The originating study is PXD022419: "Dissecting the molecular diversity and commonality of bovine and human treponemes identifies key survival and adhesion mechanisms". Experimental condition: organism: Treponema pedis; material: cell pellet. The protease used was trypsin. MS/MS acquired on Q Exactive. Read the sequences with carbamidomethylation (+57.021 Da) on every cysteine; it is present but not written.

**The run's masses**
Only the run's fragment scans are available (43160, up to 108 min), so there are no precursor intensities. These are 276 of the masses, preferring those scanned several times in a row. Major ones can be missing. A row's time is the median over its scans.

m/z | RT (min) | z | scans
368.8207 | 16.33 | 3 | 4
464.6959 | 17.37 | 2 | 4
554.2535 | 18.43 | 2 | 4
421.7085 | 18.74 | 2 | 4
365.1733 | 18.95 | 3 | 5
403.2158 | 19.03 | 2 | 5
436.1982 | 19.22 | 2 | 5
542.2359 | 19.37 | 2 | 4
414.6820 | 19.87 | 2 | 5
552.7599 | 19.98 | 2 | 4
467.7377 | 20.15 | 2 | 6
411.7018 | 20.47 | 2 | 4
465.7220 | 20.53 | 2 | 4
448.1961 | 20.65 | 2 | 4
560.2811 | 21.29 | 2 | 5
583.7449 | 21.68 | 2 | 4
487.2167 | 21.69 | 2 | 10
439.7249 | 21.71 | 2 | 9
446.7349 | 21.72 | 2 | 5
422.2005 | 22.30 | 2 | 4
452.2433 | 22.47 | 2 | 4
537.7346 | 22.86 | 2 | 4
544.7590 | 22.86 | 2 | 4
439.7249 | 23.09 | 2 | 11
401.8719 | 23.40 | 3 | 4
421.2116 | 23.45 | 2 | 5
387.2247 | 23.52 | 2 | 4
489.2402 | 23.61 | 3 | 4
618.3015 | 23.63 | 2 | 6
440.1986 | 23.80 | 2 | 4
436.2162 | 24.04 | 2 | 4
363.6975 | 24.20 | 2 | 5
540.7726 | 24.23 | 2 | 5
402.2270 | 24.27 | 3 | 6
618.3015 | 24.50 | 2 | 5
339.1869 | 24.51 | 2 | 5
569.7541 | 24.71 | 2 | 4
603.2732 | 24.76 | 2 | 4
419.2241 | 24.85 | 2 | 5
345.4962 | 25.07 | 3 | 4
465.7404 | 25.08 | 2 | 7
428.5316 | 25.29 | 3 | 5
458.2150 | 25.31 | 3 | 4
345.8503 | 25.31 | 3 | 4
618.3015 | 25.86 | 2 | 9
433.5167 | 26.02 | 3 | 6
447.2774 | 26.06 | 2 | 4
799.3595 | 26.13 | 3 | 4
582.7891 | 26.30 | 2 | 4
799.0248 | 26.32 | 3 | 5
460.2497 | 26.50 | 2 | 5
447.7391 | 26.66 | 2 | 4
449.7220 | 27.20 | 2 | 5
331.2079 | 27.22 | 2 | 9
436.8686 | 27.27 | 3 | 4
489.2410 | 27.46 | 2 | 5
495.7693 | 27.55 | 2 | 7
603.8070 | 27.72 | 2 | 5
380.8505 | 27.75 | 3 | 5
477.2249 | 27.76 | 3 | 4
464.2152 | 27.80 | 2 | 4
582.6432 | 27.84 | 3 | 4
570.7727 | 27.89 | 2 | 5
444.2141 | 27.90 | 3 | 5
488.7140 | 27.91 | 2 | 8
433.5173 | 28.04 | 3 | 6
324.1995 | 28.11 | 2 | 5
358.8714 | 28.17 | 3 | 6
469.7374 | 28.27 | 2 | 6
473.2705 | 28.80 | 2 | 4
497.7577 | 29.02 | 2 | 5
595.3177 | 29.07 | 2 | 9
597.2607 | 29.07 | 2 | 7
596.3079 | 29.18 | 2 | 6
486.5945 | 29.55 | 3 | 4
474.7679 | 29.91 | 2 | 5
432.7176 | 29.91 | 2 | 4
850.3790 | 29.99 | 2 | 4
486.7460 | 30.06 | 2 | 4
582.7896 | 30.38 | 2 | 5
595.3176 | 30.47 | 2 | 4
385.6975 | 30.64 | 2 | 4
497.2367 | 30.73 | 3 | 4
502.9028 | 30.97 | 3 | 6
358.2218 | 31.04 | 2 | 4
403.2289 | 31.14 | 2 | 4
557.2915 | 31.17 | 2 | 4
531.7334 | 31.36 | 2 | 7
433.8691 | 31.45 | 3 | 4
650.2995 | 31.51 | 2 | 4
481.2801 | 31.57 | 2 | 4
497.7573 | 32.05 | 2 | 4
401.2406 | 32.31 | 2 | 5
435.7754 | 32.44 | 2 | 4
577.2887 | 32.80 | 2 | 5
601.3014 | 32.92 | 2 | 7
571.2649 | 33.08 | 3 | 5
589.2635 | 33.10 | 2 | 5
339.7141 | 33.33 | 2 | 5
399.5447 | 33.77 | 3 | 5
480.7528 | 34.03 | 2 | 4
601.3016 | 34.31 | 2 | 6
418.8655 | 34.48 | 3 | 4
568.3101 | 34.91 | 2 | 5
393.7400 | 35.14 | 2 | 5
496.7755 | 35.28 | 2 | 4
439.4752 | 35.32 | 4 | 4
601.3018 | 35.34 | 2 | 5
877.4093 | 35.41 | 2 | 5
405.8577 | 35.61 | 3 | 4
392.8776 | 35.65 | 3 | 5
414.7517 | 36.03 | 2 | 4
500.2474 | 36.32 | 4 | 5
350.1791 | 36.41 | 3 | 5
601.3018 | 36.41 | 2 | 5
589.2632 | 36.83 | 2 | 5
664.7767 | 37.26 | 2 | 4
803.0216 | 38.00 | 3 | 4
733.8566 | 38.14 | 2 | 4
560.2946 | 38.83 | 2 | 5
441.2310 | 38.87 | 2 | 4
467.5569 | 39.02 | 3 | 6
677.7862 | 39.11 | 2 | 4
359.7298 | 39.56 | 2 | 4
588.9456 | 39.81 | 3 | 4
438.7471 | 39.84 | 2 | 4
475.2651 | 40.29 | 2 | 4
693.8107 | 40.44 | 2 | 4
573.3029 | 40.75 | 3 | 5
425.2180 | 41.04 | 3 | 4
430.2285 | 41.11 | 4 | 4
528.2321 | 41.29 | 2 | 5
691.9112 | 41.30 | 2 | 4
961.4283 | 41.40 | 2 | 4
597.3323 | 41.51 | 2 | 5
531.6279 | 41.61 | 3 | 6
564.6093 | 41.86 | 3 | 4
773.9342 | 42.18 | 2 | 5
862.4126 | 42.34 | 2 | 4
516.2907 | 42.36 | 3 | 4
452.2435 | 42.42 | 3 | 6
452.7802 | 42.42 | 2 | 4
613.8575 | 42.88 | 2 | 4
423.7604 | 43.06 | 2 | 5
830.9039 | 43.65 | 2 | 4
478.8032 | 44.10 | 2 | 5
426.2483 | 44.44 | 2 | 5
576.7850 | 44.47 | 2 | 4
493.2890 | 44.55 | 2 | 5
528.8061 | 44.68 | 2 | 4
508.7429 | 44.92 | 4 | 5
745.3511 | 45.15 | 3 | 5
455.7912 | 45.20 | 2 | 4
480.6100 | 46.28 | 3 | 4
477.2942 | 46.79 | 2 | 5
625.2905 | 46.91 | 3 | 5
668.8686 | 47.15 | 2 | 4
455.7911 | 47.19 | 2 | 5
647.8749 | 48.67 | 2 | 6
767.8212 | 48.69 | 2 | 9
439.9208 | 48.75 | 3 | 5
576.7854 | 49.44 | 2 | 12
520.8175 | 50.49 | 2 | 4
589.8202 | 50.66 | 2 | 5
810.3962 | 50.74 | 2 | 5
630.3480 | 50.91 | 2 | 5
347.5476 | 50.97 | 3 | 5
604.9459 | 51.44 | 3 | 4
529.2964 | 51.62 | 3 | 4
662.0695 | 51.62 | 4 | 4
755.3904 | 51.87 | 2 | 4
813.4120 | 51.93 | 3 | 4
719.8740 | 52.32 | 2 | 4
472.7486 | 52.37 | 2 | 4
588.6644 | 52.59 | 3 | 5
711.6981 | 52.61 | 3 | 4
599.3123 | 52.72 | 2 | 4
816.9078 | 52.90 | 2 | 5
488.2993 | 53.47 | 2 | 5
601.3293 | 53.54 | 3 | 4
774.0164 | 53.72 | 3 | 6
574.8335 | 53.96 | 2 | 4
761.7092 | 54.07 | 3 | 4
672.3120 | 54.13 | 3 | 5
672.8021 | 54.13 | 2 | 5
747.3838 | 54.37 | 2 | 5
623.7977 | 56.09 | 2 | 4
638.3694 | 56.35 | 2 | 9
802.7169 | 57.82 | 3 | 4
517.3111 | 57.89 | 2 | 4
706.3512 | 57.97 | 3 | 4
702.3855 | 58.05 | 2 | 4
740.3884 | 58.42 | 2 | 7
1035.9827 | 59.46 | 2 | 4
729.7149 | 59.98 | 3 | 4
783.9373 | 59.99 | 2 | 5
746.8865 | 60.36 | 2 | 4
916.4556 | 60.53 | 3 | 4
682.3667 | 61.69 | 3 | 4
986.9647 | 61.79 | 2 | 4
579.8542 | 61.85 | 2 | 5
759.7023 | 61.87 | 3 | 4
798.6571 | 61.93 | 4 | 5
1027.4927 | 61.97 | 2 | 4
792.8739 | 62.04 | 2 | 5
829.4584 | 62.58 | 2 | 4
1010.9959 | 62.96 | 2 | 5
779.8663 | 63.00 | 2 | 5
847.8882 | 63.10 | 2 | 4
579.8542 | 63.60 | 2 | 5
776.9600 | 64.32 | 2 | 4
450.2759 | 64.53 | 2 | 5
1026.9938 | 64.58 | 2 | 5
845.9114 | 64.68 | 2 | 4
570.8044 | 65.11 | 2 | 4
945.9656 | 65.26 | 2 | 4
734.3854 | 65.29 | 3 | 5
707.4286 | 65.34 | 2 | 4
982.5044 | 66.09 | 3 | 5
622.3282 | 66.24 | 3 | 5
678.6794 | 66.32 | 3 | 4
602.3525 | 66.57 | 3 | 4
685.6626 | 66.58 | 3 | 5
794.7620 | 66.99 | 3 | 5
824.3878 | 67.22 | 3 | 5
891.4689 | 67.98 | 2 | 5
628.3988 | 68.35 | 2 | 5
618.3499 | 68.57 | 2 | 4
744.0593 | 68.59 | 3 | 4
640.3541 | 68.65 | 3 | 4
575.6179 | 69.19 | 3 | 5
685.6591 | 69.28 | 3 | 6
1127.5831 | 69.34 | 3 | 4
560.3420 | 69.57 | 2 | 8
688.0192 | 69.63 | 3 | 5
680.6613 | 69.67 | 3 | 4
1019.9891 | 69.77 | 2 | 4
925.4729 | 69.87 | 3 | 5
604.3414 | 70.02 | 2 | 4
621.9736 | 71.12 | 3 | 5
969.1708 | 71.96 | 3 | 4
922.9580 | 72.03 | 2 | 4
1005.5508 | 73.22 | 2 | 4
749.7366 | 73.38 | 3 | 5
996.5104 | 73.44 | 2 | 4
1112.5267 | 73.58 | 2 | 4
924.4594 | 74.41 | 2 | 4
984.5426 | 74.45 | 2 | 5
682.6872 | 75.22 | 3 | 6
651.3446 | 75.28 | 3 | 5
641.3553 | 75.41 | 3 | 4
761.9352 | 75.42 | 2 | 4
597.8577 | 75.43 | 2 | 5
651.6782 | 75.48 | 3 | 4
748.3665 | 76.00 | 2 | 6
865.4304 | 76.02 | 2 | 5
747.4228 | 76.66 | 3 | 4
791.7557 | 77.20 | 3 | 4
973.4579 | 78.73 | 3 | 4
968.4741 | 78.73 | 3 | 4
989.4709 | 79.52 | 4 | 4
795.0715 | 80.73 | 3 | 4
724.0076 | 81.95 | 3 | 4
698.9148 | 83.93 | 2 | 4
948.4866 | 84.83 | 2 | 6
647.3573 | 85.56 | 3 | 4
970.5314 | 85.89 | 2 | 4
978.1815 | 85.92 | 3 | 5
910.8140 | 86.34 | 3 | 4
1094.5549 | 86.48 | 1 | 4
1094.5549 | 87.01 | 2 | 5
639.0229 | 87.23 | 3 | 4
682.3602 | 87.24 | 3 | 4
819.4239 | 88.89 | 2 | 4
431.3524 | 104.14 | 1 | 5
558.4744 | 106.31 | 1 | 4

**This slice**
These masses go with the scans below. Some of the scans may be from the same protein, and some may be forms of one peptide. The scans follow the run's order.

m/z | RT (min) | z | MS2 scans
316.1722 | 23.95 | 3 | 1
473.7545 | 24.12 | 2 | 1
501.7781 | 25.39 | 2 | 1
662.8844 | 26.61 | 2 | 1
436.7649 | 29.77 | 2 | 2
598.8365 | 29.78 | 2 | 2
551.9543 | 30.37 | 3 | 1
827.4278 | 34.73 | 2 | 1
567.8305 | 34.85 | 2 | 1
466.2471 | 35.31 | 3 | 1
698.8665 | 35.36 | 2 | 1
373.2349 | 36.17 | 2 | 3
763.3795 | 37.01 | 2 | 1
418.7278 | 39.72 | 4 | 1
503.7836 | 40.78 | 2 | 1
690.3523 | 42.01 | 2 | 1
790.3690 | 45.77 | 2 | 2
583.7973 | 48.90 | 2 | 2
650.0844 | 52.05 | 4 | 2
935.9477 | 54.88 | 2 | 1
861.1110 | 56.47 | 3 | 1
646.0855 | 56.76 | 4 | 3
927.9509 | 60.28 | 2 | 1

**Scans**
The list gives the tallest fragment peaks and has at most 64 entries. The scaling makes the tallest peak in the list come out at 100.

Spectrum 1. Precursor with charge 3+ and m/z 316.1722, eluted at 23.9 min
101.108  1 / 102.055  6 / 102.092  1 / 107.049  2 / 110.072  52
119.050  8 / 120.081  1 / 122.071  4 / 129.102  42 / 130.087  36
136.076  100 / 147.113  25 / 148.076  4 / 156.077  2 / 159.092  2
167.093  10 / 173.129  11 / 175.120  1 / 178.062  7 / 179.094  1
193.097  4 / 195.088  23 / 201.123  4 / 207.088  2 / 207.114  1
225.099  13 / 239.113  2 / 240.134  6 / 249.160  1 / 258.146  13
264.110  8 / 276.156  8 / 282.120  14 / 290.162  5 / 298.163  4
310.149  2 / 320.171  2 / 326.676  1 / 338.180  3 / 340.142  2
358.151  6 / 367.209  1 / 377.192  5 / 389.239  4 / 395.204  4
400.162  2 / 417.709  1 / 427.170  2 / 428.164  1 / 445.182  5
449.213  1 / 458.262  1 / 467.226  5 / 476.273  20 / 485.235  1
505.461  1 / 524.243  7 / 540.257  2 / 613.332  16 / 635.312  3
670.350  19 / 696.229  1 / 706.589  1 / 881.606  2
ID: IYGHSLEK (confident, 99%)
From: Electron transfer flavoprotein-quinoneoxidoreductase ydiS (TPE_1241, S6A3N8, Treponema pedis)
Assignments:
* 101.108 = immonium K
* 102.055 = immonium E
* 110.072 = immonium H
* 129.102 = y1-H2O
* 130.087 = y1-NH3
* 136.076 = immonium Y
* 147.113 = y1
* 167.093 = int(GH-CO)
* 173.129 = int(SL-CO)
* 195.088 = int(GH)
* 201.123 = int(SL)
* 207.088 = int(HS-H2O)
* 225.099 = int(HS)
* 249.160 = a2
* 258.146 = y2-H2O
* 264.110 = int(GHS-H2O)
* 276.156 = y2
* 282.120 = int(GHS)
* 298.163 = y5-H2O^2+
* 320.171 = int(HSL-H2O)
* 326.676 = y6-H2O^2+
* 338.180 = int(HSL)
* 358.151 = int(YGH)
* 389.239 = y3
* 395.204 = int(GHSL)
* 445.182 = int(YGHS)
* 458.262 = y4-H2O
* 467.226 = int(HSLE)
* 476.273 = y4
* 540.257 = b5-H2O
* 613.332 = y5
* 670.350 = y6

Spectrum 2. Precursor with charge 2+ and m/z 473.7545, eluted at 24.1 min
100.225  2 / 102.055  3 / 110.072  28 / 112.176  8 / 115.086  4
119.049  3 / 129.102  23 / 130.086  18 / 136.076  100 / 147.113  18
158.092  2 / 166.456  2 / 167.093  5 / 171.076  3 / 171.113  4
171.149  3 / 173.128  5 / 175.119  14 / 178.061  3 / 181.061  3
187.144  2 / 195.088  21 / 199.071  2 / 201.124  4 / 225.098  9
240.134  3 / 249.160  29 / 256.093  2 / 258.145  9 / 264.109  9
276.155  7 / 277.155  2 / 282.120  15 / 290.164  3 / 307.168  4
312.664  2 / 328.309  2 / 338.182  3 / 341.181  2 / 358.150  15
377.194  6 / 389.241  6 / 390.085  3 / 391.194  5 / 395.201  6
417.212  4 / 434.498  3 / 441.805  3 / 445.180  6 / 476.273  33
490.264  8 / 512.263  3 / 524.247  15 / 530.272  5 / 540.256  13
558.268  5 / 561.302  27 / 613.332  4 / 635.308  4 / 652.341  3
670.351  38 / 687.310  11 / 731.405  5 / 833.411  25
The same neutral mass as scan 1, at another charge and at about the same time. Shared peaks include scan 1's y1, y2, y3, y4, y5 and y6.
ID: IYGHSLEK (confident, 99%)
From: Electron transfer flavoprotein-quinoneoxidoreductase ydiS (TPE_1241, S6A3N8, Treponema pedis)
Assignments:
* 102.055 = immonium E
* 110.072 = immonium H
* 129.102 = y1-H2O
* 130.086 = y1-NH3
* 136.076 = immonium Y
* 147.113 = y1
* 167.093 = int(GH-CO)
* 173.128 = int(SL-CO)
* 195.088 = int(GH)
* 201.124 = int(SL)
* 225.098 = int(HS)
* 249.160 = a2
* 258.145 = y2-H2O
* 264.109 = int(GHS-H2O)
* 276.155 = y2
* 277.155 = b2
* 282.120 = int(GHS)
* 307.168 = y5^2+
* 338.182 = int(HSL)
* 358.150 = int(YGH)
* 389.241 = y3
* 395.201 = int(GHSL)
* 417.212 = y7^2+
* 476.273 = y4
* 530.272 = a5
* 540.256 = b5-H2O
* 558.268 = b5
* 613.332 = y5
* 652.341 = y6-H2O
* 670.351 = y6
* 833.411 = y7

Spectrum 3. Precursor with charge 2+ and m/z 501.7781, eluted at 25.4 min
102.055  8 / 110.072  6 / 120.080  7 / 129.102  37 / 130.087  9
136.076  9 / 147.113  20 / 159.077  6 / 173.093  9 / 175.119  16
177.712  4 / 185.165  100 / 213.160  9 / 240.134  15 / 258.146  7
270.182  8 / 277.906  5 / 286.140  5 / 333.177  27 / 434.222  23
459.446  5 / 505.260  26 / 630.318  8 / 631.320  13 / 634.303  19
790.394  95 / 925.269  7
ID: VIGVEATGEK (confident, 99%)
From: Electron transfer flavoprotein-quinoneoxidoreductase ydiS (TPE_1241, S6A3N8, Treponema pedis)
Assignments:
* 102.055 = immonium E
* 129.102 = y1-H2O
* 130.087 = y1-NH3
* 147.113 = y1
* 159.077 = int(TG)
* 173.093 = int(AT)
* 185.165 = a2
* 213.160 = b2
* 258.146 = y2-H2O
* 270.182 = b3
* 286.140 = int(GVE)
* 333.177 = y3
* 434.222 = y4
* 505.260 = y5
* 634.303 = y6
* 790.394 = y8

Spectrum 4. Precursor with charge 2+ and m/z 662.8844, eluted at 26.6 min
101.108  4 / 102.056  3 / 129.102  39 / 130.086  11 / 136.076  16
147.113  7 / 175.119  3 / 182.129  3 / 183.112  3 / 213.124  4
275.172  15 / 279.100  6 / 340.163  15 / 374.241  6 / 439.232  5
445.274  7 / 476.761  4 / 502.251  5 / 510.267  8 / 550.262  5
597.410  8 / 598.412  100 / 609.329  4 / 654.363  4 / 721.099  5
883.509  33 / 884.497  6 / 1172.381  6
ID: KALEPNQVAVGAK (probable, 90%)
From: Electron transfer flavoprotein-quinoneoxidoreductase ydiS (TPE_1241, S6A3N8, Treponema pedis)
Assignments:
* 101.108 = a1
* 102.056 = immonium E
* 129.102 = y1-H2O
* 130.086 = y1-NH3
* 147.113 = y1
* 182.129 = b2-H2O
* 183.112 = b2-NH3
* 275.172 = y3
* 340.163 = int(PNQ)
* 374.241 = y4
* 439.232 = int(PNQV)
* 445.274 = y5
* 510.267 = int(PNQVA)
* 654.363 = precursor-NH3^2+
* 883.509 = y9

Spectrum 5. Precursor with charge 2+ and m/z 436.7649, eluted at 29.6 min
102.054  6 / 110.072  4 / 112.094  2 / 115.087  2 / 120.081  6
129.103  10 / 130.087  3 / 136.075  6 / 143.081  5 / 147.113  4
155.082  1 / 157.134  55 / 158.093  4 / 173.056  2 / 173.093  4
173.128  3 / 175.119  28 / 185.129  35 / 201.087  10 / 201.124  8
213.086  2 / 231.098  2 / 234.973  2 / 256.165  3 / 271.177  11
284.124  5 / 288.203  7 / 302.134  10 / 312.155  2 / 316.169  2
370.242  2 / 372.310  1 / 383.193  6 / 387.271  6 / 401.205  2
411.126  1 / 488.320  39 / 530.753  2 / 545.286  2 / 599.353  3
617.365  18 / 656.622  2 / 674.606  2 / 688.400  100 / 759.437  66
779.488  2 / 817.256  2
ID: LAAETVIR (confident, 99%)
From: Electron transfer flavoprotein-quinoneoxidoreductase ydiS (TPE_1241, S6A3N8, Treponema pedis)
Assignments:
* 102.054 = immonium E
* 115.087 = int(AA-CO)
* 143.081 = int(AA)
* 157.134 = a2
* 158.093 = y1-NH3
* 173.093 = int(AE-CO)
* 173.128 = int(TV-CO)
* 175.119 = y1
* 185.129 = b2
* 201.087 = int(AE)
* 201.124 = int(TV)
* 213.086 = int(ET-H2O)
* 231.098 = int(ET)
* 256.165 = b3
* 271.177 = y2-NH3
* 284.124 = int(AET-H2O)
* 288.203 = y2
* 302.134 = int(AET)
* 370.242 = y3-NH3
* 387.271 = y3
* 401.205 = int(AETV)
* 488.320 = y4
* 599.353 = y5-H2O
* 617.365 = y5
* 688.400 = y6
* 759.437 = y7

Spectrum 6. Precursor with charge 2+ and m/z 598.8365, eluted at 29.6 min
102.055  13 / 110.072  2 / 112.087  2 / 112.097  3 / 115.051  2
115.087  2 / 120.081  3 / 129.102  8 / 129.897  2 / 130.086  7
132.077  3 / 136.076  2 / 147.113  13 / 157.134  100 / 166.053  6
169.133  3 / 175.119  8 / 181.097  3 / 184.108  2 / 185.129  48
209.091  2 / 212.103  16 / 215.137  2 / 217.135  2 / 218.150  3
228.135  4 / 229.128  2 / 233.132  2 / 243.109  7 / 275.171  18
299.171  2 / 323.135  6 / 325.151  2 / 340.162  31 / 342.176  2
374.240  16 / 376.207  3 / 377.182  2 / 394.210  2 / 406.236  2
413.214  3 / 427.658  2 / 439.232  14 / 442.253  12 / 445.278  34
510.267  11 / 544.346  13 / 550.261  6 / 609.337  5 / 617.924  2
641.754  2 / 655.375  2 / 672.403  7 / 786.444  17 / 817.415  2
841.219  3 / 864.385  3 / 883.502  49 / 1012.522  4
Against scan 4, this peptide measures about 128.10 Da lighter. The peaks in common include that scan's y1, y3, y4, y5 and y9.
ID: ALEPNQVAVGAK (confident, 99%)
From: Electron transfer flavoprotein-quinoneoxidoreductase ydiS (TPE_1241, S6A3N8, Treponema pedis)
Assignments:
* 102.055 = immonium E
* 129.102 = y1-H2O
* 130.086 = y1-NH3
* 147.113 = y1
* 157.134 = a2
* 184.108 = int(PN-CO)
* 185.129 = b2
* 212.103 = int(PN)
* 218.150 = y2
* 228.135 = int(QV)
* 243.109 = int(NQ)
* 275.171 = y3
* 299.171 = int(QVA)
* 340.162 = int(PNQ)
* 342.176 = int(NQV)
* 374.240 = y4
* 413.214 = int(NQVA)
* 439.232 = int(PNQV)
* 442.253 = y9^2+
* 445.278 = y5
* 510.267 = int(PNQVA)
* 544.346 = y6
* 609.337 = int(PNQVAV)
* 655.375 = y7-NH3
* 672.403 = y7
* 786.444 = y8
* 883.502 = y9

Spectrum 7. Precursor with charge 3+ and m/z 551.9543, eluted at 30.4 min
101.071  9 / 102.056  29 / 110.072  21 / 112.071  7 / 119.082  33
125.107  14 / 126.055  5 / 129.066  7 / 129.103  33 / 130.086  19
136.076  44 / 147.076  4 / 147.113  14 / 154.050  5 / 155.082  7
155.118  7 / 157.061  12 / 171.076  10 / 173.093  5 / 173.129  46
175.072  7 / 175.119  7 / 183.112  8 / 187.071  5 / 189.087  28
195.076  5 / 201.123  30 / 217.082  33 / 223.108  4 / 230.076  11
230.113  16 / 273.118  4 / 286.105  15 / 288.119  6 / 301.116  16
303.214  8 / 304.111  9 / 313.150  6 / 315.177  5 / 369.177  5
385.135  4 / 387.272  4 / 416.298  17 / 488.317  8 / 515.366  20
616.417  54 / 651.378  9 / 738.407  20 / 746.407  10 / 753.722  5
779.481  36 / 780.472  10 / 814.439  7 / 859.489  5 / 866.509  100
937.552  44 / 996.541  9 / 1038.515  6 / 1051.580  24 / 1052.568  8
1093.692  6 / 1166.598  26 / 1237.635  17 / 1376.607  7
ID: unidentified

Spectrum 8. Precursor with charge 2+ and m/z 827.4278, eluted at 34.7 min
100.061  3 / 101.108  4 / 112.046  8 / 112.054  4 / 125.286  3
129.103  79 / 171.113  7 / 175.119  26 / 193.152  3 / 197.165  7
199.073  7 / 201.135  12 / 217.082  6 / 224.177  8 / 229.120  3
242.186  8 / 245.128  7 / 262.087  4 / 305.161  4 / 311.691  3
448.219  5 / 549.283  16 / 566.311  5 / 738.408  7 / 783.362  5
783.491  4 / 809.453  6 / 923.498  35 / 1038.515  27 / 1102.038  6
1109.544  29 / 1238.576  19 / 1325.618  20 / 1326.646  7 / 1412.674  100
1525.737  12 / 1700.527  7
ID: KLSSEADNASYTVLR (confident, 99%)
From: Electron transfer flavoprotein-quinoneoxidoreductase ydiS (TPE_1241, S6A3N8, Treponema pedis)
Assignments:
* 101.108 = a1
* 175.119 = y1
* 217.082 = int(SE)
* 224.177 = b2-H2O
* 242.186 = b2
* 738.408 = y6
* 809.453 = y7
* 923.498 = y8
* 1038.515 = y9
* 1109.544 = y10
* 1325.618 = y12
* 1412.674 = y13
* 1525.737 = y14

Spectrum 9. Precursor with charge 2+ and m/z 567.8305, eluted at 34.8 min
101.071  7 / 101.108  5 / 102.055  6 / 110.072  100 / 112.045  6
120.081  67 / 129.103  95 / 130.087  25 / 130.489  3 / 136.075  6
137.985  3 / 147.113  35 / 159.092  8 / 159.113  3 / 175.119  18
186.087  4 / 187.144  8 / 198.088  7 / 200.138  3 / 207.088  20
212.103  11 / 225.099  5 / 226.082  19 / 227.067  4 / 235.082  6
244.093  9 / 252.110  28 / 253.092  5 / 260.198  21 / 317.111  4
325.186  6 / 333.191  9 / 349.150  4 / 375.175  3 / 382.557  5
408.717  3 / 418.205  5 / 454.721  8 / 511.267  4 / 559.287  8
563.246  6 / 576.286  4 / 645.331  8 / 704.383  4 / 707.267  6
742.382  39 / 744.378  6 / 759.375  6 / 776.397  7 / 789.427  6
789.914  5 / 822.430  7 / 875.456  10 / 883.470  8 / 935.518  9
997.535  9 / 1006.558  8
ID: KALDNSFVIK (confident, 99%)
From: Electron transfer flavoprotein-quinoneoxidoreductase ydiS (TPE_1241, S6A3N8, Treponema pedis)
Assignments:
* 101.108 = a1
* 120.081 = immonium F
* 129.103 = y1-H2O
* 130.087 = y1-NH3
* 147.113 = y1
* 200.138 = b2
* 260.198 = y2
* 317.111 = int(DNS)
* 349.150 = int(NSF)
* 759.375 = b7-NH3
* 776.397 = b7
* 822.430 = y7
* 875.456 = b8
* 935.518 = y8
* 1006.558 = y9

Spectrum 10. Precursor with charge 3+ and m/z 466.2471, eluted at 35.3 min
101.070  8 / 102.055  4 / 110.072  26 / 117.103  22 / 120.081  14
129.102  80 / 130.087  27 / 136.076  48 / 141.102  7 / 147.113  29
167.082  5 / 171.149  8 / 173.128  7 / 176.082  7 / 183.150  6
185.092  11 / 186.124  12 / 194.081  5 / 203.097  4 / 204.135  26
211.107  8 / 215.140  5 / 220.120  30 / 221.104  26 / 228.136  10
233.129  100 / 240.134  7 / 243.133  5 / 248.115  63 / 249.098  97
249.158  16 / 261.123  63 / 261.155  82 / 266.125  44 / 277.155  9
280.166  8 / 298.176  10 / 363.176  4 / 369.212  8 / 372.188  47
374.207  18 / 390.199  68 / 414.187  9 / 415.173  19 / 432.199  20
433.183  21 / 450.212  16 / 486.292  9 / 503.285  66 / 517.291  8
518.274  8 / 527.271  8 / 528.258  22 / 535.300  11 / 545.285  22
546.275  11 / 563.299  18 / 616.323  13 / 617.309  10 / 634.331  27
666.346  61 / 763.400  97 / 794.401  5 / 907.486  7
ID: QHPSIAPYIEGGK (confident, 99%)
From: Electron transfer flavoprotein-quinoneoxidoreductase ydiS (TPE_1241, S6A3N8, Treponema pedis)
Assignments:
* 101.070 = a1
* 102.055 = immonium E
* 110.072 = immonium H
* 129.102 = y1-H2O
* 130.087 = y1-NH3
* 136.076 = immonium Y
* 147.113 = y1
* 167.082 = int(PS-H2O)
* 185.092 = int(PS)
* 186.124 = y2-H2O
* 204.135 = y2
* 215.140 = int(IE-CO)
* 233.129 = int(PY-CO)
* 243.133 = int(IE)
* 248.115 = b2-H2O
* 249.098 = b2-NH3
* 249.158 = int(YI-CO)
* 261.123 = int(PY)
* 261.155 = y3
* 266.125 = b2
* 277.155 = int(YI)
* 280.166 = int(PSI-H2O)
* 298.176 = int(PSI)
* 363.176 = b3
* 369.212 = int(PSIA)
* 372.188 = y4-H2O
* 374.207 = int(PYI)
* 390.199 = y4
* 432.199 = b4-H2O
* 433.183 = b4-NH3
* 450.212 = b4
* 503.285 = y5
* 535.300 = a5
* 545.285 = b5-H2O
* 546.275 = b5-NH3
* 563.299 = b5
* 616.323 = b6-H2O
* 617.309 = b6-NH3
* 634.331 = b6
* 666.346 = y6
* 763.400 = y7

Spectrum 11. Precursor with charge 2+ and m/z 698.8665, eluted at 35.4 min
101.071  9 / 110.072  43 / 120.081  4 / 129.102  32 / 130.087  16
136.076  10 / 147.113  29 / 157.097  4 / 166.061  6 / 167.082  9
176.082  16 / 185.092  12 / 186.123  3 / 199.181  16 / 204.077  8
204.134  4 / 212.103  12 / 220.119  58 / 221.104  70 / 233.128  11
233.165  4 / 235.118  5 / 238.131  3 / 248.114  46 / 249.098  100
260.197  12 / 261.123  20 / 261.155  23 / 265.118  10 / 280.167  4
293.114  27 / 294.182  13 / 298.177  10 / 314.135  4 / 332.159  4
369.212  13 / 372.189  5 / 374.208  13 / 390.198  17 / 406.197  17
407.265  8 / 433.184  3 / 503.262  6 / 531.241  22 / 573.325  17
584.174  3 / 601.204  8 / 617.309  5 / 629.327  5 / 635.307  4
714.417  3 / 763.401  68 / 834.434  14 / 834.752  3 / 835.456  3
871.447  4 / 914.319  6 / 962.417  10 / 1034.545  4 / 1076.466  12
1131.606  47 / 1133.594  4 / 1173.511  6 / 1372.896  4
Same neutral mass as scan 10, in a different charge state and at about the same time. Recurring here: scan 10's y1, y2, y3, y4 and y7.
ID: QHPSIAPYIEGGK (confident, 99%)
From: Electron transfer flavoprotein-quinoneoxidoreductase ydiS (TPE_1241, S6A3N8, Treponema pedis)
Assignments:
* 101.071 = a1
* 110.072 = immonium H
* 129.102 = y1-H2O
* 130.087 = y1-NH3
* 136.076 = immonium Y
* 147.113 = y1
* 157.097 = int(PS-CO)
* 167.082 = int(PS-H2O)
* 185.092 = int(PS)
* 186.123 = y2-H2O
* 204.134 = y2
* 233.128 = int(PY-CO)
* 235.118 = int(HP)
* 238.131 = a2
* 248.114 = b2-H2O
* 249.098 = b2-NH3
* 261.123 = int(PY)
* 261.155 = y3
* 280.167 = int(PSI-H2O)
* 298.177 = int(PSI)
* 332.159 = int(APY)
* 369.212 = int(PSIA)
* 372.189 = y4-H2O
* 374.208 = int(PYI)
* 390.198 = y4
* 406.197 = int(YIE)
* 433.184 = b4-NH3
* 617.309 = b6-NH3
* 629.327 = int(PSIAPY)
* 763.401 = y7
* 834.434 = y8
* 1034.545 = y10
* 1131.606 = y11

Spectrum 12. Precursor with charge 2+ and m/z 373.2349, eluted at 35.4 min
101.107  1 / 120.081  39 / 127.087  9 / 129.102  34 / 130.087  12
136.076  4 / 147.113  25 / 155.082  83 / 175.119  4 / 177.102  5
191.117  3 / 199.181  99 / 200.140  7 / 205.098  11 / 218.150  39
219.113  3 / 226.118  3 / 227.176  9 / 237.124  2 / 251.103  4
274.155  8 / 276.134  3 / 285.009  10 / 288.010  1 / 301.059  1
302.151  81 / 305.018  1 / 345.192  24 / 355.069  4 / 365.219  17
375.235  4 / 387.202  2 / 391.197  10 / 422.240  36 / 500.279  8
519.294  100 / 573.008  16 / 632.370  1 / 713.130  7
ID: IIPGFAK (confident, 98%)
From: Electron transfer flavoprotein-quinoneoxidoreductase ydiS (TPE_1241, S6A3N8, Treponema pedis)
Assignments:
* 101.107 = immonium K
* 120.081 = immonium F
* 127.087 = int(PG-CO)
* 129.102 = y1-H2O
* 130.087 = y1-NH3
* 147.113 = y1
* 155.082 = int(PG)
* 177.102 = int(GF-CO)
* 191.117 = int(FA-CO)
* 199.181 = a2
* 200.140 = y2-H2O
* 205.098 = int(GF)
* 218.150 = y2
* 219.113 = int(FA)
* 227.176 = b2
* 276.134 = int(GFA)
* 302.151 = int(PGF)
* 365.219 = y3
* 422.240 = y4
* 519.294 = y5

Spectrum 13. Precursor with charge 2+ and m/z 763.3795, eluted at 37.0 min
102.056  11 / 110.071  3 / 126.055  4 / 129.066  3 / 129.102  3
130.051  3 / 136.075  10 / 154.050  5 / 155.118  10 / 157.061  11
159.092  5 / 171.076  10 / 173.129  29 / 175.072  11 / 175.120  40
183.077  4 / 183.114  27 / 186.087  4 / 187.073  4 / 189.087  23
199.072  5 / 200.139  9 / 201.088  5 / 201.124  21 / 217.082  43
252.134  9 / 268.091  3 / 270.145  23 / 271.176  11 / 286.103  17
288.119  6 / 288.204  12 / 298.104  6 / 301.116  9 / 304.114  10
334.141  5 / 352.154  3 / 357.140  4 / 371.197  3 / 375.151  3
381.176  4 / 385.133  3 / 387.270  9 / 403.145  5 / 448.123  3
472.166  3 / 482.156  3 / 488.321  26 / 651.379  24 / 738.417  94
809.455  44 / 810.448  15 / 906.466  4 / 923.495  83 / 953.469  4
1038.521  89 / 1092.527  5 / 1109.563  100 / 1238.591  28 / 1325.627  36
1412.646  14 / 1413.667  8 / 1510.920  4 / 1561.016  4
Relative to scan 8, this peptide measures about 128.10 Da lighter. Recurring here: that scan's y1, y6, y7, y8, y9, y10, y12 and y13.
ID: LSSEADNASYTVLR (confident, 99%)
From: Electron transfer flavoprotein-quinoneoxidoreductase ydiS (TPE_1241, S6A3N8, Treponema pedis)
Assignments:
* 102.056 = immonium E
* 136.075 = immonium Y
* 157.061 = int(SS-H2O)
* 173.129 = a2
* 175.072 = int(SS)
* 175.120 = y1
* 183.077 = int(EA-H2O)
* 183.114 = b2-H2O
* 186.087 = int(NA)
* 187.073 = int(AD)
* 189.087 = int(SE-CO)
* 199.072 = int(SE-H2O)
* 201.088 = int(EA)
* 201.124 = b2
* 217.082 = int(SE)
* 270.145 = b3-H2O
* 271.176 = y2-NH3
* 286.103 = int(SSE-H2O)
* 288.119 = int(SEA)
* 288.204 = y2
* 301.116 = int(ADN)
* 304.114 = int(SSE)
* 334.141 = int(SYT-H2O)
* 352.154 = int(SYT)
* 375.151 = int(SSEA)
* 387.270 = y3
* 403.145 = int(SEAD)
* 488.321 = y4
* 651.379 = y5
* 738.417 = y6
* 809.455 = y7
* 906.466 = y8-NH3
* 923.495 = y8
* 1038.521 = y9
* 1092.527 = y10-NH3
* 1109.563 = y10
* 1238.591 = y11
* 1325.627 = y12
* 1412.646 = y13

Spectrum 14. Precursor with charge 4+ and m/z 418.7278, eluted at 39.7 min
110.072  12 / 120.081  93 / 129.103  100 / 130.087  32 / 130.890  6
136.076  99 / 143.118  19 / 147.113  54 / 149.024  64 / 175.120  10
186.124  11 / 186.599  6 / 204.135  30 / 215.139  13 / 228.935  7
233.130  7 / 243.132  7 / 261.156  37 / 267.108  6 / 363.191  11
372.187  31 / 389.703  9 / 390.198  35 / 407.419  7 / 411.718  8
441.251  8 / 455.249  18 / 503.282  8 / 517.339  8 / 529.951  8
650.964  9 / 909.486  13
Against scan 10, this peptide measures about 275.16 Da heavier. Shared peaks include scan 10's y1, y2, y3, y4 and y5. Moved by the same mass: that scan's b6 to 909.486 (b8 here).
ID: FKQHPSIAPYIEGGK (confident, 99%)
From: Electron transfer flavoprotein-quinoneoxidoreductase ydiS (TPE_1241, S6A3N8, Treponema pedis)
Assignments:
* 110.072 = immonium H
* 120.081 = immonium F
* 129.103 = y1-H2O
* 130.087 = y1-NH3
* 136.076 = immonium Y
* 147.113 = y1
* 186.124 = y2-H2O
* 186.599 = y4-H2O^2+
* 204.135 = y2
* 215.139 = int(IE-CO)
* 243.132 = int(IE)
* 261.156 = y3
* 363.191 = b6^2+
* 372.187 = y4-H2O
* 390.198 = y4
* 455.249 = b8^2+
* 503.282 = y5
* 909.486 = b8

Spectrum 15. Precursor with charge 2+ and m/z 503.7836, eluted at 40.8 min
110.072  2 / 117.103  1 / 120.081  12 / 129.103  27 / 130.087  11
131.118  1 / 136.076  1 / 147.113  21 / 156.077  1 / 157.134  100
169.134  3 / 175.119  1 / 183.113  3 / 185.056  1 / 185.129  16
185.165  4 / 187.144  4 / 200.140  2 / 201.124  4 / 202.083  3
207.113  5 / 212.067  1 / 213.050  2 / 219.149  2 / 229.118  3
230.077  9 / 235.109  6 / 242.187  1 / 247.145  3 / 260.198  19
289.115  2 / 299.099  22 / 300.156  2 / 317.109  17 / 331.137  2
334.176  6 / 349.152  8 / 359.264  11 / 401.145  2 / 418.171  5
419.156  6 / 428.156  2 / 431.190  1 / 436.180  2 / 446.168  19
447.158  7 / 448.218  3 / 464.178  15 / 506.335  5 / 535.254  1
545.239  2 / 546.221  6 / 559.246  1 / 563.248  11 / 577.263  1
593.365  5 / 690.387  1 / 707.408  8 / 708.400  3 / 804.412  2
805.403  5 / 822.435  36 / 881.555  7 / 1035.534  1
Compared with scan 9, this peptide measures about 128.09 Da lighter. Shared peaks include scan 9's y1, y2 and y7.
ID: ALDNSFVIK (confident, 99%)
From: Electron transfer flavoprotein-quinoneoxidoreductase ydiS (TPE_1241, S6A3N8, Treponema pedis)
Assignments:
* 120.081 = immonium F
* 129.103 = y1-H2O
* 130.087 = y1-NH3
* 147.113 = y1
* 157.134 = a2
* 185.129 = b2
* 201.124 = int(LD-CO)
* 202.083 = int(NS)
* 207.113 = int(SF-CO)
* 219.149 = int(FV-CO)
* 229.118 = int(LD)
* 230.077 = int(DN)
* 235.109 = int(SF)
* 242.187 = y2-H2O
* 247.145 = int(FV)
* 260.198 = y2
* 299.099 = int(DNS-H2O)
* 300.156 = b3
* 317.109 = int(DNS)
* 334.176 = int(SFV)
* 349.152 = int(NSF)
* 359.264 = y3
* 448.218 = int(NSFV)
* 464.178 = int(DNSF)
* 506.335 = y4
* 593.365 = y5
* 690.387 = y6-NH3
* 707.408 = y6
* 805.403 = y7-NH3
* 822.435 = y7

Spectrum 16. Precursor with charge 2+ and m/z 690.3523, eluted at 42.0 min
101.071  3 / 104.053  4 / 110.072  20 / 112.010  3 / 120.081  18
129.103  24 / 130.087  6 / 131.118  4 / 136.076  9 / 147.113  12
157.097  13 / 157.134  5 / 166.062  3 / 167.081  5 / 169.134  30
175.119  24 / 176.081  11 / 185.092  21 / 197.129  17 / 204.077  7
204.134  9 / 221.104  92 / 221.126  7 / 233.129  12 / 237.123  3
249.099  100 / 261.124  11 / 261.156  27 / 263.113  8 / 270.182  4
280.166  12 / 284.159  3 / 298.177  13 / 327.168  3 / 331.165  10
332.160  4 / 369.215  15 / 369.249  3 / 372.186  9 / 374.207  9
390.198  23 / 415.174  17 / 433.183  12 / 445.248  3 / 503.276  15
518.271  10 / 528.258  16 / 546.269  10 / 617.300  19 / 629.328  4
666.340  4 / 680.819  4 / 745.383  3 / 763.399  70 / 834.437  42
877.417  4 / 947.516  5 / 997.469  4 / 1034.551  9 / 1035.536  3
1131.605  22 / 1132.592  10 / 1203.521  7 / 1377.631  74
Relative to scan 11, this peptide measures about 17.03 Da lighter. The peaks in common include that scan's y1, y2, y3, y4, y7, y8, y10 and y11.
ID: [Gln->pyro-Glu]-QHPSIAPYIEGGK (confident, 99%)
From: Electron transfer flavoprotein-quinoneoxidoreductase ydiS (TPE_1241, S6A3N8, Treponema pedis)
Assignments:
* 101.071 = immonium Q
* 110.072 = immonium H
* 129.103 = y1-H2O
* 130.087 = y1-NH3
* 136.076 = immonium Y
* 147.113 = y1
* 157.097 = int(PS-CO)
* 167.081 = int(PS-H2O)
* 185.092 = int(PS)
* 204.134 = y2
* 221.104 = a2
* 233.129 = int(PY-CO)
* 249.099 = b2
* 261.124 = int(PY)
* 261.156 = y3
* 280.166 = int(PSI-H2O)
* 298.177 = int(PSI)
* 332.160 = int(APY)
* 369.215 = int(PSIA)
* 372.186 = y4-H2O
* 374.207 = int(PYI)
* 390.198 = y4
* 415.174 = b4-H2O
* 433.183 = b4
* 445.248 = int(IAPY)
* 518.271 = a5
* 528.258 = b5-H2O
* 546.269 = b5
* 617.300 = b6
* 629.328 = int(PSIAPY)
* 666.340 = y6
* 745.383 = y7-H2O
* 763.399 = y7
* 834.437 = y8
* 877.417 = b8
* 947.516 = y9
* 1034.551 = y10
* 1131.605 = y11

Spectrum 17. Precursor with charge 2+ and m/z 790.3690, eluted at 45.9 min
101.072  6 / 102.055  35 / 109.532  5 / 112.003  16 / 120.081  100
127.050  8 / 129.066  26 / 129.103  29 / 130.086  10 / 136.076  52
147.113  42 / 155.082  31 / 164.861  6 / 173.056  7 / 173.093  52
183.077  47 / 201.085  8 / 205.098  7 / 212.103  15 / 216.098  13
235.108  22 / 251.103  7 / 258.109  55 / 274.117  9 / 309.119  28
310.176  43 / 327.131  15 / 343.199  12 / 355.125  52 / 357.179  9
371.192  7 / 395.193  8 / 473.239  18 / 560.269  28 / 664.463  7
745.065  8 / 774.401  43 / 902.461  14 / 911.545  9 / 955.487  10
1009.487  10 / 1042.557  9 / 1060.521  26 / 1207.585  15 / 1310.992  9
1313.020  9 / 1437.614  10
ID: EAGDFSAQTLSYYK (confident, 99%)
From: Electron transfer flavoprotein-quinoneoxidoreductase ydiS (TPE_1241, S6A3N8, Treponema pedis)
Assignments:
* 101.072 = immonium Q
* 102.055 = a1
* 120.081 = immonium F
* 129.066 = int(AG)
* 129.103 = y1-H2O
* 130.086 = y1-NH3
* 136.076 = immonium Y
* 147.113 = y1
* 173.056 = int(GD)
* 173.093 = a2
* 183.077 = b2-H2O
* 201.085 = b2
* 235.108 = int(FS)
* 251.103 = int(SY)
* 258.109 = b3
* 310.176 = y2
* 327.131 = int(YY)
* 343.199 = int(QTL)
* 355.125 = b4-H2O
* 473.239 = y3
* 560.269 = y4
* 774.401 = y6
* 902.461 = y7
* 955.487 = y8-H2O
* 1060.521 = y9
* 1207.585 = y10

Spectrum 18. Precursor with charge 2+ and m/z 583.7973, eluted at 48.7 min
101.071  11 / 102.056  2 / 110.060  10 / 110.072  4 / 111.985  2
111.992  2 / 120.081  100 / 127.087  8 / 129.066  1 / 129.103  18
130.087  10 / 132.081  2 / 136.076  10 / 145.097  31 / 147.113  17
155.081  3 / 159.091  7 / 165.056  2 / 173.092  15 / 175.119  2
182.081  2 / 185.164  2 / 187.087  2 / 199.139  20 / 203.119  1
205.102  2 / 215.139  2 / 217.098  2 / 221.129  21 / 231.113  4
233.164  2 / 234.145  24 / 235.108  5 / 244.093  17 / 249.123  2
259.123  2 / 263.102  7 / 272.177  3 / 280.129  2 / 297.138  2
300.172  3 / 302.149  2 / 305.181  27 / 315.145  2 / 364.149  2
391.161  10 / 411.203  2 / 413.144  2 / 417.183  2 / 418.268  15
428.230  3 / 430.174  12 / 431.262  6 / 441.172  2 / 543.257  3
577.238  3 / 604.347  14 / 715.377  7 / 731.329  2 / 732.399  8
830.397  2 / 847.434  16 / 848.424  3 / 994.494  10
ID: ATFDQWLASK (confident, 99%)
From: Electron transfer flavoprotein-quinoneoxidoreductase ydiS (TPE_1241, S6A3N8, Treponema pedis)
Assignments:
* 101.071 = immonium Q
* 120.081 = immonium F
* 129.103 = y1-H2O
* 130.087 = y1-NH3
* 145.097 = a2
* 147.113 = y1
* 155.081 = b2-H2O
* 159.091 = immonium W
* 173.092 = b2
* 221.129 = int(TF-CO)
* 231.113 = int(TF-H2O)
* 234.145 = y2
* 235.108 = int(FD-CO)
* 244.093 = int(DQ)
* 249.123 = int(TF)
* 263.102 = int(FD)
* 272.177 = int(WL-CO)
* 300.172 = int(WL)
* 302.149 = b3-H2O
* 305.181 = y3
* 315.145 = int(QW)
* 364.149 = int(TFD)
* 391.161 = int(FDQ)
* 417.183 = b4-H2O
* 418.268 = y4
* 428.230 = int(QWL)
* 430.174 = int(DQW)
* 543.257 = int(DQWL)
* 577.238 = int(FDQW)
* 604.347 = y5
* 715.377 = y6-NH3
* 732.399 = y6
* 830.397 = y7-NH3
* 847.434 = y7
* 994.494 = y8

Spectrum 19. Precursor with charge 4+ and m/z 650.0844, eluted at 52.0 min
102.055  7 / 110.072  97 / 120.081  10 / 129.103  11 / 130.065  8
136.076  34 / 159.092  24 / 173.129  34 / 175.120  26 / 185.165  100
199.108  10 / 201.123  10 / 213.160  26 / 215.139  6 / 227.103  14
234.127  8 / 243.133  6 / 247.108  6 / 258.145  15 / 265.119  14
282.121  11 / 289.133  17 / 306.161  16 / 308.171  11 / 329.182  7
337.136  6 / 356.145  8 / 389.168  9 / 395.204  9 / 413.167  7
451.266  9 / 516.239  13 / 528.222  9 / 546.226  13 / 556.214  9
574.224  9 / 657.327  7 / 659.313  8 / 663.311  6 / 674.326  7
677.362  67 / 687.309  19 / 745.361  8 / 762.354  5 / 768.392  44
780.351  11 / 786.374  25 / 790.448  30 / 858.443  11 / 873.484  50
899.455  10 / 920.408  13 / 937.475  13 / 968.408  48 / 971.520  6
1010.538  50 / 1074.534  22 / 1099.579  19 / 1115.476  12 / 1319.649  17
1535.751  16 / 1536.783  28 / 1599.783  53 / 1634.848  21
ID: VIEYSGHLVPEEGIHM[Oxidation]IPELYR (probable, 90%)
From: Electron transfer flavoprotein-quinoneoxidoreductase ydiS (TPE_1241, S6A3N8, Treponema pedis)
Assignments:
* 102.055 = immonium E
* 110.072 = immonium H
* 136.076 = immonium Y
* 175.120 = y1
* 185.165 = a2
* 199.108 = int(PE-CO)
* 213.160 = b2
* 215.139 = int(IE-CO)
* 227.103 = int(PE)
* 243.133 = int(IE)
* 282.121 = int(SGH)
* 308.171 = int(GHL)
* 356.145 = int(PEE)
* 395.204 = int(SGHL)
* 413.167 = int(PEEG)
* 451.266 = y3
* 663.311 = int(PEEGIH)
* 677.362 = y5
* 786.374 = b7
* 790.448 = y6
* 873.484 = y7-CH4SO
* 899.455 = b8
* 937.475 = y7
* 1010.538 = y8-CH4SO
* 1074.534 = y8
* 1599.783 = y13
* 1634.848 = y14-CH4SO

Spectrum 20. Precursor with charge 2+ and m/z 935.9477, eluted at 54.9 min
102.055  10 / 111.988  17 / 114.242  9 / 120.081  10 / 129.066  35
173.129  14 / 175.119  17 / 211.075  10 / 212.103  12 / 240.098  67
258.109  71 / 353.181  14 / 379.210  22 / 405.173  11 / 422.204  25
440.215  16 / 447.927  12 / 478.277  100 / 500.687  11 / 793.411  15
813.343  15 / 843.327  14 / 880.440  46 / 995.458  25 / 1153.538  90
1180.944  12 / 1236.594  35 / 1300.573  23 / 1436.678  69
ID: EQISLM[Oxidation]SADSSLDVGFR (confident, 99%)
From: Electron transfer flavoprotein-quinoneoxidoreductase ydiS (TPE_1241, S6A3N8, Treponema pedis)
Assignments:
* 102.055 = a1
* 120.081 = immonium F
* 175.119 = y1
* 240.098 = b2-H2O
* 258.109 = b2
* 353.181 = b3-H2O
* 379.210 = y3
* 440.215 = b4-H2O
* 478.277 = y4
* 793.411 = y7
* 880.440 = y8
* 1153.538 = y11
* 1300.573 = y12

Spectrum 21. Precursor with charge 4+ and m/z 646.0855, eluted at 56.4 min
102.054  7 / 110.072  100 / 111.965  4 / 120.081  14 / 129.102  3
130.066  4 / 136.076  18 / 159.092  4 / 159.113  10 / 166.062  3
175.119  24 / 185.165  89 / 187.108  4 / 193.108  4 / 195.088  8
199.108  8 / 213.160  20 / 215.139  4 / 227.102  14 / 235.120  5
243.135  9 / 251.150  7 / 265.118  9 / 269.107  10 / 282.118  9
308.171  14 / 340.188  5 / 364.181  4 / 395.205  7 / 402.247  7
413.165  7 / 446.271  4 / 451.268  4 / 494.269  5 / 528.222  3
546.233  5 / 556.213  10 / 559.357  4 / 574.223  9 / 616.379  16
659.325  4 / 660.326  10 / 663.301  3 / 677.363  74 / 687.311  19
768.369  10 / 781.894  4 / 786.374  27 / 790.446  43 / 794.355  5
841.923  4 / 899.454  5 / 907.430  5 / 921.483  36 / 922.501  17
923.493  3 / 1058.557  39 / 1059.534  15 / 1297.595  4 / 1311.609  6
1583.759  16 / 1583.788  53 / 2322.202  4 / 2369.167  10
Compared with scan 19, this peptide measures about 16.00 Da lighter. Recurring here: that scan's b2, b7, b8, y1, y3, y5 and y6. Shifted by that mass: that scan's y7 to 921.483, y8 to 1058.557, y13 to 1583.788.
ID: VIEYSGHLVPEEGIHMIPELYR (probable, 90%)
From: Electron transfer flavoprotein-quinoneoxidoreductase ydiS (TPE_1241, S6A3N8, Treponema pedis)
Assignments:
* 102.054 = immonium E
* 110.072 = immonium H
* 136.076 = immonium Y
* 175.119 = y1
* 185.165 = a2
* 195.088 = int(GH)
* 199.108 = int(PE-CO)
* 213.160 = b2
* 215.139 = int(IE-CO)
* 227.102 = int(PE)
* 243.135 = int(IE)
* 251.150 = int(HL)
* 269.107 = int(HM)
* 282.118 = int(SGH)
* 308.171 = int(GHL)
* 340.188 = int(IPE)
* 395.205 = int(SGHL)
* 413.165 = int(PEEG)
* 451.268 = y3
* 660.326 = y5-NH3
* 677.363 = y5
* 768.369 = b7-H2O
* 786.374 = b7
* 790.446 = y6
* 841.923 = y14^2+
* 899.454 = b8
* 921.483 = y7
* 1058.557 = y8
* 1583.788 = y13
* 2369.167 = y20

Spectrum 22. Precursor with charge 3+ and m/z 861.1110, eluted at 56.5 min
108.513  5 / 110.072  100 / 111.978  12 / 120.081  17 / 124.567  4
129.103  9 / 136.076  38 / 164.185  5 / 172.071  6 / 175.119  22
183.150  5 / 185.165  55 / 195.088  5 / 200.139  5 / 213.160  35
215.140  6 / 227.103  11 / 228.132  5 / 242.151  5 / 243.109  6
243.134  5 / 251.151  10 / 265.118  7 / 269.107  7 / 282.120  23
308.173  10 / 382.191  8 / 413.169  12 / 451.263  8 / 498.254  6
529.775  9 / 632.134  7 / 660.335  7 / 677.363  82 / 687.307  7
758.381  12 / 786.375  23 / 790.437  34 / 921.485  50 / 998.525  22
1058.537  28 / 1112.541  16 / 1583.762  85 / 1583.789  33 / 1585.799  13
Same neutral mass as scan 21, in a different charge state and at about the same time. The peaks in common include that scan's b7, y1, y3, y5, y6, y7, y8 and y13.
ID: VIEYSGHLVPEEGIHMIPELYR (probable, 90%)
From: Electron transfer flavoprotein-quinoneoxidoreductase ydiS (TPE_1241, S6A3N8, Treponema pedis)
Assignments:
* 110.072 = immonium H
* 136.076 = immonium Y
* 175.119 = y1
* 185.165 = a2
* 195.088 = int(GH)
* 213.160 = b2
* 215.140 = int(IE-CO)
* 227.103 = int(PE)
* 243.134 = int(IE)
* 251.151 = int(HL)
* 269.107 = int(HM)
* 282.120 = int(SGH)
* 308.173 = int(GHL)
* 382.191 = int(IHM)
* 451.263 = y3
* 529.775 = y8^2+
* 660.335 = y5-NH3
* 677.363 = y5
* 758.381 = a7
* 786.375 = b7
* 790.437 = y6
* 921.485 = y7
* 998.525 = b9
* 1058.537 = y8
* 1583.789 = y13

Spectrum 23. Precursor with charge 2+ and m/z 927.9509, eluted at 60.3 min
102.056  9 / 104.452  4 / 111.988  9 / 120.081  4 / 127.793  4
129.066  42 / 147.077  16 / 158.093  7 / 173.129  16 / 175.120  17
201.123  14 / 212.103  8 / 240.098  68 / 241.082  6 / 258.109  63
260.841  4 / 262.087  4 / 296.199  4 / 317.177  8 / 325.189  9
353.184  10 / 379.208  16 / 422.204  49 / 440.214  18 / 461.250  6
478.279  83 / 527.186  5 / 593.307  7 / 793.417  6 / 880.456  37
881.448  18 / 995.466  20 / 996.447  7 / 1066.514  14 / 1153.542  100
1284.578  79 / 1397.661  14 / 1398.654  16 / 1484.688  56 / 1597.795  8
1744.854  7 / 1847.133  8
Against scan 20, the neutral mass is about 15.99 Da lighter. The peaks in common include scan 20's b2, y1, y3, y4, y7, y8 and y11. Moved by the same mass: scan 20's y12 to 1284.578.
ID: EQISLMSADSSLDVGFR (confident, 99%)
From: Electron transfer flavoprotein-quinoneoxidoreductase ydiS (TPE_1241, S6A3N8, Treponema pedis)
Assignments:
* 102.056 = a1
* 120.081 = immonium F
* 158.093 = y1-NH3
* 173.129 = int(IS-CO)
* 175.120 = y1
* 201.123 = int(IS)
* 240.098 = b2-H2O
* 241.082 = b2-NH3
* 258.109 = b2
* 353.184 = b3-H2O
* 379.208 = y3
* 440.214 = b4-H2O
* 461.250 = y4-NH3
* 478.279 = y4
* 593.307 = y5
* 793.417 = y7
* 880.456 = y8
* 995.466 = y9
* 1066.514 = y10
* 1153.542 = y11
* 1284.578 = y12
* 1397.661 = y13
* 1398.654 = y13 iso1
* 1484.688 = y14
* 1597.795 = y15

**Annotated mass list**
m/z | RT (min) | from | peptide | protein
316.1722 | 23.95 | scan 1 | IYGHSLEK | Electron transfer flavoprotein-quinoneoxidoreductase ydiS (S6A3N8)
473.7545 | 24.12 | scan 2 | IYGHSLEK | Electron transfer flavoprotein-quinoneoxidoreductase ydiS (S6A3N8)
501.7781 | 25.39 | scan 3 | VIGVEATGEK | Electron transfer flavoprotein-quinoneoxidoreductase ydiS (S6A3N8)
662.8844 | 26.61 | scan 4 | KALEPNQVAVGAK | Electron transfer flavoprotein-quinoneoxidoreductase ydiS (S6A3N8)
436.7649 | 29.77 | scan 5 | LAAETVIR | Electron transfer flavoprotein-quinoneoxidoreductase ydiS (S6A3N8)
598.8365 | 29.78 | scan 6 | ALEPNQVAVGAK | Electron transfer flavoprotein-quinoneoxidoreductase ydiS (S6A3N8)
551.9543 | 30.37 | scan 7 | unknown | -
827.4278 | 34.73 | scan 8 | KLSSEADNASYTVLR | Electron transfer flavoprotein-quinoneoxidoreductase ydiS (S6A3N8)
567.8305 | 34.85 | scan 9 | KALDNSFVIK | Electron transfer flavoprotein-quinoneoxidoreductase ydiS (S6A3N8)
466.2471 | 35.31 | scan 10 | QHPSIAPYIEGGK | Electron transfer flavoprotein-quinoneoxidoreductase ydiS (S6A3N8)
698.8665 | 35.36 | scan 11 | QHPSIAPYIEGGK | Electron transfer flavoprotein-quinoneoxidoreductase ydiS (S6A3N8)
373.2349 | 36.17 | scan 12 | IIPGFAK | Electron transfer flavoprotein-quinoneoxidoreductase ydiS (S6A3N8)
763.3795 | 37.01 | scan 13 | LSSEADNASYTVLR | Electron transfer flavoprotein-quinoneoxidoreductase ydiS (S6A3N8)
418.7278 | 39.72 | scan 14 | FKQHPSIAPYIEGGK | Electron transfer flavoprotein-quinoneoxidoreductase ydiS (S6A3N8)
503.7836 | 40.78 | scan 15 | ALDNSFVIK | Electron transfer flavoprotein-quinoneoxidoreductase ydiS (S6A3N8)
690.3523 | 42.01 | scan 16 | [Gln->pyro-Glu]-QHPSIAPYIEGGK | Electron transfer flavoprotein-quinoneoxidoreductase ydiS (S6A3N8)
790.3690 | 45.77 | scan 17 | EAGDFSAQTLSYYK | Electron transfer flavoprotein-quinoneoxidoreductase ydiS (S6A3N8)
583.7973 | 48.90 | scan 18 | ATFDQWLASK | Electron transfer flavoprotein-quinoneoxidoreductase ydiS (S6A3N8)
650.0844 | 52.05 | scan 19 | VIEYSGHLVPEEGIHM[Oxidation]IPELYR | Electron transfer flavoprotein-quinoneoxidoreductase ydiS (S6A3N8)
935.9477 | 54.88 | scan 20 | EQISLM[Oxidation]SADSSLDVGFR | Electron transfer flavoprotein-quinoneoxidoreductase ydiS (S6A3N8)
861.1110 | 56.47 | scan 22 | VIEYSGHLVPEEGIHMIPELYR | Electron transfer flavoprotein-quinoneoxidoreductase ydiS (S6A3N8)
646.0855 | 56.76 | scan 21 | VIEYSGHLVPEEGIHMIPELYR | Electron transfer flavoprotein-quinoneoxidoreductase ydiS (S6A3N8)
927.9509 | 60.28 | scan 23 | EQISLMSADSSLDVGFR | Electron transfer flavoprotein-quinoneoxidoreductase ydiS (S6A3N8)

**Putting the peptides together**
- Scans 1, 2, 3, 4, 5, 6, 8, 9, 10, 11, 12, 13, 14, 15, 16, 17, 18, 19, 20, 21, 22 and 23: 16 peptides of Electron transfer flavoprotein-quinoneoxidoreductase ydiS (TPE_1241, S6A3N8, Treponema pedis). These scans cover residues 50-64, 75-91, 94-118, 142-151, 175-187, 259-295, 327-334 and 337-360 of its 431 residues.